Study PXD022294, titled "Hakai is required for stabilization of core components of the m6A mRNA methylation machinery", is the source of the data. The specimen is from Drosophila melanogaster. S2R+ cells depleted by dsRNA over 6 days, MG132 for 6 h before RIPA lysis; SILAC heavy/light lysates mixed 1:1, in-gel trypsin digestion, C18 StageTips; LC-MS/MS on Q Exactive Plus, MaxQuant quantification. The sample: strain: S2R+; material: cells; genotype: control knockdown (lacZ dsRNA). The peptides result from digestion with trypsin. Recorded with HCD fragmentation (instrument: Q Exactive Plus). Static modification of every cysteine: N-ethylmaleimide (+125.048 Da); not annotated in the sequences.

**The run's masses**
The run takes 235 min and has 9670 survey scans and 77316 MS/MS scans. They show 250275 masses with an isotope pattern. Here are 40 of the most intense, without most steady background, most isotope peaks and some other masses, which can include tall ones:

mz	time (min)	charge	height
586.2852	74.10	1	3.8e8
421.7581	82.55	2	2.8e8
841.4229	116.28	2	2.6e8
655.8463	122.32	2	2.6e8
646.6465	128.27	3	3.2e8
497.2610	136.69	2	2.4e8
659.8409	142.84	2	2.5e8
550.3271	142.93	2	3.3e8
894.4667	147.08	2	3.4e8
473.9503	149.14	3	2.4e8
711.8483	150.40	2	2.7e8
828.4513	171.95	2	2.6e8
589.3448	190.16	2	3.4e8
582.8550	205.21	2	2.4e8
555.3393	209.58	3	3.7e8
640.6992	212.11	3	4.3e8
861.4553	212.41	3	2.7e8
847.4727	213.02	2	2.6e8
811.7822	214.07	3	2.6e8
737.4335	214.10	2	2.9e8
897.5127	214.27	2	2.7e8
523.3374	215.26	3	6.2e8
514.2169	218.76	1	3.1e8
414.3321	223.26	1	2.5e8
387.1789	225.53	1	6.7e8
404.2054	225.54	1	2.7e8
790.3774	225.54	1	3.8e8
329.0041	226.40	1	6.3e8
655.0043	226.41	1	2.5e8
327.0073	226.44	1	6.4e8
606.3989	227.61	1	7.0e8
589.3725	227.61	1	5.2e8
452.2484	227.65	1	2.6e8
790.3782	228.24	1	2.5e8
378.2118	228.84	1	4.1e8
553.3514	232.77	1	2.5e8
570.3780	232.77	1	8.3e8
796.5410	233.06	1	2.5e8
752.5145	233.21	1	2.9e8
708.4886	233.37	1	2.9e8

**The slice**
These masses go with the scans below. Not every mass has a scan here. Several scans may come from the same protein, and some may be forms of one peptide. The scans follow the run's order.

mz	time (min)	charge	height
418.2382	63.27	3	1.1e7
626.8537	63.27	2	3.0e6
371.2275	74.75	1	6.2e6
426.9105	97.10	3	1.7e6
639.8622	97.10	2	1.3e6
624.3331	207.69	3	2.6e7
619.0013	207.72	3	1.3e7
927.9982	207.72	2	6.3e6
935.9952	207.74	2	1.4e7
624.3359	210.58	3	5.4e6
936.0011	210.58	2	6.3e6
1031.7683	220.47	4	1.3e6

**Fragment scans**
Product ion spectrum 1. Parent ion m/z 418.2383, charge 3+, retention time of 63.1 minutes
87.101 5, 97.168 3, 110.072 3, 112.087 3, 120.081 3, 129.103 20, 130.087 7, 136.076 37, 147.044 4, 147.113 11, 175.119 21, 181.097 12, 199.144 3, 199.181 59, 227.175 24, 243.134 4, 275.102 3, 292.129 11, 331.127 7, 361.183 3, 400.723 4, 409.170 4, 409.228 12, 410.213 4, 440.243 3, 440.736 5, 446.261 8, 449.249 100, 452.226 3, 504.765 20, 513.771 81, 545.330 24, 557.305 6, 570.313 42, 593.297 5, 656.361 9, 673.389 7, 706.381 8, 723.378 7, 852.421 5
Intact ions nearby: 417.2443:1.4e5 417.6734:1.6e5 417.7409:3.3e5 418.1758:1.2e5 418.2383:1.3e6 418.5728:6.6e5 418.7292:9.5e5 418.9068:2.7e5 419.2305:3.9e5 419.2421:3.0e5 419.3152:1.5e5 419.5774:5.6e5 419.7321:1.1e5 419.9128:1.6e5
Peptide: LLEPSRPVADR
Match probability: 99%
Other possibilities: none in contention
Assignments: Imm-R-NH3 at 112.087, y1 at 175.119, y3²⁺ at 181.097, a2 at 199.181, b2 at 227.175, internal-LE at 243.134, y3 at 361.183, y7²⁺ at 400.723, y8-H2O²⁺ at 440.243, y8-NH3²⁺ at 440.736, y8²⁺ at 449.249, y9-H2O²⁺ at 504.765, y9²⁺ at 513.771, y5 at 557.305, y10²⁺ at 570.313

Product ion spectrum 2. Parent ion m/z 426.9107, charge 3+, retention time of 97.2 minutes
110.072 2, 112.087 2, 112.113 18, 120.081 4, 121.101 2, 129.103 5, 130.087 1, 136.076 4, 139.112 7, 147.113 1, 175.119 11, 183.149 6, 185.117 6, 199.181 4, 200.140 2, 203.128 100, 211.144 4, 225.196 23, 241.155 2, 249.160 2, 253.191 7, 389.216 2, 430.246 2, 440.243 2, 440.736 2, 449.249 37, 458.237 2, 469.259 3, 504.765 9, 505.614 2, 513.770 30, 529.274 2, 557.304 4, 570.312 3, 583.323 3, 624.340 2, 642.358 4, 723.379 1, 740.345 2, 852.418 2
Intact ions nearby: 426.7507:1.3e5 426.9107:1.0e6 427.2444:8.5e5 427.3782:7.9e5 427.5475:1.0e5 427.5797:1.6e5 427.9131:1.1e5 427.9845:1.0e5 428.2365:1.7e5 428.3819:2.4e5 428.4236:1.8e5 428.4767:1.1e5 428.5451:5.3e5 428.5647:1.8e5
Against scan 1, this peptide measures about 26.02 Da heavier. The peaks in common include that scan's y1, y5, y8²⁺, y9²⁺ and y10²⁺. Moved by the same mass: that scan's b2 to 253.191.
Peptide: (+26.02)-LLEPSRPVADR
Match probability: 85%
Other possibilities: none in contention
Assignments: Imm-R-NH3 at 112.087, a1 at 112.113, y1 at 175.119, a2 at 225.196, b2 at 253.191, y8-H2O²⁺ at 440.243, y8-NH3²⁺ at 440.736, y8²⁺ at 449.249, y9-H2O²⁺ at 504.765, y9²⁺ at 513.770, y5 at 557.304, y10²⁺ at 570.312

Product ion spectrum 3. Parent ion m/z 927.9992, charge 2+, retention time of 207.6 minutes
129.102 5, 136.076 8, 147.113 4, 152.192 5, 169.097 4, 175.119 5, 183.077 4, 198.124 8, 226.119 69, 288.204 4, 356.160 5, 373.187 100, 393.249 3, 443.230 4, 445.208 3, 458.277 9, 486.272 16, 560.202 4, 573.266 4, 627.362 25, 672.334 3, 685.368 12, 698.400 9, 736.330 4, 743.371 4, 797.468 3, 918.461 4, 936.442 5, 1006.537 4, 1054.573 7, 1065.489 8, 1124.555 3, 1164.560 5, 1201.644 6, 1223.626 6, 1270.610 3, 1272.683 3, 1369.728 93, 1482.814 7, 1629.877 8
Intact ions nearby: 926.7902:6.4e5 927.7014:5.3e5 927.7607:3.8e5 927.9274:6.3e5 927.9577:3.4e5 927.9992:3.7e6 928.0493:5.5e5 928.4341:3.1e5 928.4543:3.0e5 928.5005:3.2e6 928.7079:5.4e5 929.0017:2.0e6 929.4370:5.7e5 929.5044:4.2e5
Peptide: (+26.02)-AQFLPAFEQVAPHFVK
Match probability: 85%
Other possibilities: none in contention
Assignments: y1-H2O at 129.102, y1 at 147.113, internal-PA at 169.097, a2 at 198.124, b2 at 226.119, b3-NH3 at 356.160, b3 at 373.187, y3 at 393.249, internal-PAFE at 445.208, a4 at 458.277, b4 at 486.272, internal-PAFEQ at 573.266, y5 at 627.362, internal-PAFEQV at 672.334, y12²⁺ at 685.368, y6 at 698.400, y7 at 797.468, y9 at 1054.573, y10 at 1201.644, y11 at 1272.683, y12 at 1369.728, y13 at 1482.814, y14 at 1629.877

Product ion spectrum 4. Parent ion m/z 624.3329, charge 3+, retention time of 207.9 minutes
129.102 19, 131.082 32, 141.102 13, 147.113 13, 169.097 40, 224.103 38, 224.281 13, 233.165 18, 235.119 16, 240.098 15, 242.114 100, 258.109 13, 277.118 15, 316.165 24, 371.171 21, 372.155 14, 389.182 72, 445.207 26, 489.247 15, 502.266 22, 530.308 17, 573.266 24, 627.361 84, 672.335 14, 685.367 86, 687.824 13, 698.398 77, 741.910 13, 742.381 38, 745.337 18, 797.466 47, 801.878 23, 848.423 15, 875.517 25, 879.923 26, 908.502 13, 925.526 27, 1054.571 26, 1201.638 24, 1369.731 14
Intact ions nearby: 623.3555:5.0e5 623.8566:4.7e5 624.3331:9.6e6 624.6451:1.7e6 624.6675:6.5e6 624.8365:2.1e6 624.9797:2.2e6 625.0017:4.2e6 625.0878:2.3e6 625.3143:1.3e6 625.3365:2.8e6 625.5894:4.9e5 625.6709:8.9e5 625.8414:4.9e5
Relative to scan 3, the neutral mass is about 15.99 Da heavier. Shared peaks include that scan's y1, y5, y6, y7, y9, y10, y12 and y12²⁺. Moved by the same mass: that scan's b2 to 242.114, b3 to 389.182, b4 to 502.266.
Peptide: (+42.01)-AQFLPAFEQVAPHFVK
Match probability: 85%
Other possibilities: none in contention
Assignments: y1-H2O at 129.102, internal-PA-CO at 141.102, y1 at 147.113, internal-PA at 169.097, b2-H2O at 224.103, internal-PH at 235.119, internal-EQ-H2O at 240.098, b2 at 242.114, internal-EQ at 258.109, internal-FE at 277.118, internal-PAF at 316.165, b3-H2O at 371.171, b3-NH3 at 372.155, b3 at 389.182, internal-PAFE at 445.207, b4 at 502.266, y4 at 530.308, internal-PAFEQ at 573.266, y5 at 627.361, internal-PAFEQV at 672.335, y12²⁺ at 685.367, y6 at 698.398, y13²⁺ at 741.910, y7 at 797.466, y8-NH3 at 908.502, y8 at 925.526, y9 at 1054.571, y10 at 1201.638, y12 at 1369.731

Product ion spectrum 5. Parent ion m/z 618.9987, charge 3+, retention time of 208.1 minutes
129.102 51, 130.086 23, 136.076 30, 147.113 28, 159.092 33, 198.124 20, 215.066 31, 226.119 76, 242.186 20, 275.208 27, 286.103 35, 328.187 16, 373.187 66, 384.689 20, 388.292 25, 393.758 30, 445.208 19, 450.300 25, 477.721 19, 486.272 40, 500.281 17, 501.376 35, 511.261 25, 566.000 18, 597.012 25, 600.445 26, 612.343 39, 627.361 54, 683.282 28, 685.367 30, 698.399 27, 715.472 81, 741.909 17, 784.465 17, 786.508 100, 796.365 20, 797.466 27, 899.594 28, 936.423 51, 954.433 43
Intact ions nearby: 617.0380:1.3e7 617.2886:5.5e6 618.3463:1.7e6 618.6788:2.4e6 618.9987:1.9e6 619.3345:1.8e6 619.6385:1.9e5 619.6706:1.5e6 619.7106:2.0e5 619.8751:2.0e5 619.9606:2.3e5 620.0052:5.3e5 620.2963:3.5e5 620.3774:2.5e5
Peptide: (+26.02)-AQFLPAFEQVAPHFVK
Match probability: 40%
Other possibilities: none in contention
Assignments: y1-H2O at 129.102, y1-NH3 at 130.086, y1 at 147.113, a2 at 198.124, b2 at 226.119, b3 at 373.187, internal-PAFE at 445.208, b4 at 486.272, y5 at 627.361, y12²⁺ at 685.367, y6 at 698.399, y13²⁺ at 741.909, y7 at 797.466

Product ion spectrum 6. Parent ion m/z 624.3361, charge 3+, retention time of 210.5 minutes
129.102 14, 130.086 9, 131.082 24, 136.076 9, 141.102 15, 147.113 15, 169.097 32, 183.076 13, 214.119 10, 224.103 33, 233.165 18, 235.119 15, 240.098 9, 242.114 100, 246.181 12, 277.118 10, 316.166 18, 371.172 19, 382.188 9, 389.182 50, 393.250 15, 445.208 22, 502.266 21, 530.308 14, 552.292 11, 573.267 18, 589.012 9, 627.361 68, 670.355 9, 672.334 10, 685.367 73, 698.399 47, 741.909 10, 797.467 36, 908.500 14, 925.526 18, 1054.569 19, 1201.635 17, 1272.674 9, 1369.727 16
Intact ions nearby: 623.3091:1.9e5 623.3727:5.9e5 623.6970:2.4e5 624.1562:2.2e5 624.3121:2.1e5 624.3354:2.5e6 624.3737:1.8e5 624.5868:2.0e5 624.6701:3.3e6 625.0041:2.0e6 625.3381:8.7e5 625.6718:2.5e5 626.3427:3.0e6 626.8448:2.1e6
The same precursor as scan 4, but 3 min later. The peaks in common include scan 4's y6, y7, y8, y9, y10, y12, y12²⁺ and y13²⁺.
Peptide: (+42.01)-AQFLPAFEQVAPHFVK
Match probability: 85%
Other possibilities: none in contention
Assignments: y1-H2O at 129.102, y1-NH3 at 130.086, internal-PA-CO at 141.102, y1 at 147.113, internal-PA at 169.097, a2 at 214.119, b2-H2O at 224.103, internal-PH at 235.119, b2 at 242.114, y2 at 246.181, internal-FE at 277.118, internal-PAF at 316.166, b3-H2O at 371.172, internal-PHF at 382.188, b3 at 389.182, y3 at 393.250, internal-PAFE at 445.208, b4 at 502.266, y4 at 530.308, internal-PAFEQ at 573.267, y5 at 627.361, b6 at 670.355, internal-PAFEQV at 672.334, y12²⁺ at 685.367, y6 at 698.399, y13²⁺ at 741.909, y7 at 797.467, y8-NH3 at 908.500, y8 at 925.526, y9 at 1054.569, y10 at 1201.635, y11 at 1272.674, y12 at 1369.727

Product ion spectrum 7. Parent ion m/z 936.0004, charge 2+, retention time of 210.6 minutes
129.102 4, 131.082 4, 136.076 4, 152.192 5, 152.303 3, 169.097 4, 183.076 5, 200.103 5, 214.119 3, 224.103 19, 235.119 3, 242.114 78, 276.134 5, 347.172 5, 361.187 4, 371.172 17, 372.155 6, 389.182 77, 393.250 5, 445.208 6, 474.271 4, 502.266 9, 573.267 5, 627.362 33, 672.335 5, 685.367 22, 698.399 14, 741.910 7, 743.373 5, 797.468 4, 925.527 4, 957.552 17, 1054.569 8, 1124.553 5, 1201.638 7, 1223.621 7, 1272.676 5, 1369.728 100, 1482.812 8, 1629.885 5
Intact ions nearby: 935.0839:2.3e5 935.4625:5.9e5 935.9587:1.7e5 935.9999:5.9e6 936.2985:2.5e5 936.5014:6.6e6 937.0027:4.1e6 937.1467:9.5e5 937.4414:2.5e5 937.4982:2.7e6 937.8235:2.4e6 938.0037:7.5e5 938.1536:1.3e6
Same neutral mass as scan 6, in a different charge state and at about the same time. The peaks in common include that scan's y7, y8, y9, y10, y11, y12, y12²⁺ and y13²⁺.
Peptide: (+42.01)-AQFLPAFEQVAPHFVK
Match probability: 75%
Other possibilities: none in contention
Assignments: y1-H2O at 129.102, internal-PA at 169.097, a2 at 214.119, b2-H2O at 224.103, internal-PH at 235.119, b2 at 242.114, internal-QF at 276.134, a3 at 361.187, b3-H2O at 371.172, b3-NH3 at 372.155, b3 at 389.182, y3 at 393.250, internal-PAFE at 445.208, a4 at 474.271, b4 at 502.266, internal-PAFEQ at 573.267, y5 at 627.362, internal-PAFEQV at 672.335, y12²⁺ at 685.367, y6 at 698.399, y13²⁺ at 741.910, y7 at 797.468, y8 at 925.527, y9 at 1054.569, y10 at 1201.638, y11 at 1272.676, y12 at 1369.728, y13 at 1482.812, y14 at 1629.885

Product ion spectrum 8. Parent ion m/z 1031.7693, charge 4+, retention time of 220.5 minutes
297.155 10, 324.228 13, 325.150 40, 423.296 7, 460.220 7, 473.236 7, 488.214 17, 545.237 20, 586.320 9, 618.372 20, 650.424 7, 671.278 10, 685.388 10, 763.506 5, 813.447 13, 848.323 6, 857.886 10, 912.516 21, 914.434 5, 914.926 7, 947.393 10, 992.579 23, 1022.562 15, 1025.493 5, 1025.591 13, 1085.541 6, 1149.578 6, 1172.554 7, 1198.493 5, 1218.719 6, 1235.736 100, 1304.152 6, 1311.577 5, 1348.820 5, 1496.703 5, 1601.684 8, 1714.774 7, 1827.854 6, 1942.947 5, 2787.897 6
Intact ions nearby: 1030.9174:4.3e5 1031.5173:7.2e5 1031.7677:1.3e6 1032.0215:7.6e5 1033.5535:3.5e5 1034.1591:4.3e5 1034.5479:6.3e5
Peptide: Q(+0.98)AAAYGCGVLGQFAGEQFAHTCAQIIPLLVQVINDPK as its M+2 isotope
Match probability: 85%
Other possibilities: none in contention
Assignments: internal-IIP at 324.228, b4-H2O at 325.150, internal-PLLV at 423.296, y4 at 473.236, b5-H2O at 488.214, b6-H2O at 545.237, y5 at 586.320, y11²⁺ at 618.372, internal-PLLVQV at 650.424, y6 at 685.388, y7 at 813.447, b8 at 848.323, y8 at 912.516, b9 at 947.393, y9 at 1025.591, y11-NH3 at 1218.719, y11 at 1235.736, y12 at 1348.820

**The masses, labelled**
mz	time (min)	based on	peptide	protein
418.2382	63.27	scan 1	LLEPSRPVADR	Karybeta3
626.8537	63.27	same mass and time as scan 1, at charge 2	LLEPSRPVADR	Karybeta3
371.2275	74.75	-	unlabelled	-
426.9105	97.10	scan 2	(+26.02)-LLEPSRPVADR	Karybeta3
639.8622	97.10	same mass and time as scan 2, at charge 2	(+26.02)-LLEPSRPVADR	Karybeta3
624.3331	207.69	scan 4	(+42.01)-AQFLPAFEQVAPHFVK	Karybeta3
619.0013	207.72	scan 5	(+26.02)-AQFLPAFEQVAPHFVK (only a guess)	Karybeta3, if the peptide is right
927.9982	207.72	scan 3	(+26.02)-AQFLPAFEQVAPHFVK	Karybeta3
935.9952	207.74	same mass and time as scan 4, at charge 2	(+42.01)-AQFLPAFEQVAPHFVK	Karybeta3
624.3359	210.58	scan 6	(+42.01)-AQFLPAFEQVAPHFVK	Karybeta3
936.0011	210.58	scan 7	(+42.01)-AQFLPAFEQVAPHFVK (uncertain)	Karybeta3, if the peptide is right
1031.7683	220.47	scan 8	Q(+0.98)AAAYGCGVLGQFAGEQFAHTCAQIIPLLVQVINDPK as its M+2 isotope	Karybeta3

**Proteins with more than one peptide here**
- Scans 1, 2, 3, 4, 6 and 8: 3 peptides of FI07923p (Karybeta3, Q9VN44). These scans cover residues 856-882 and 924-960 of its 1105 residues. Scans 5 and 7 may belong here too.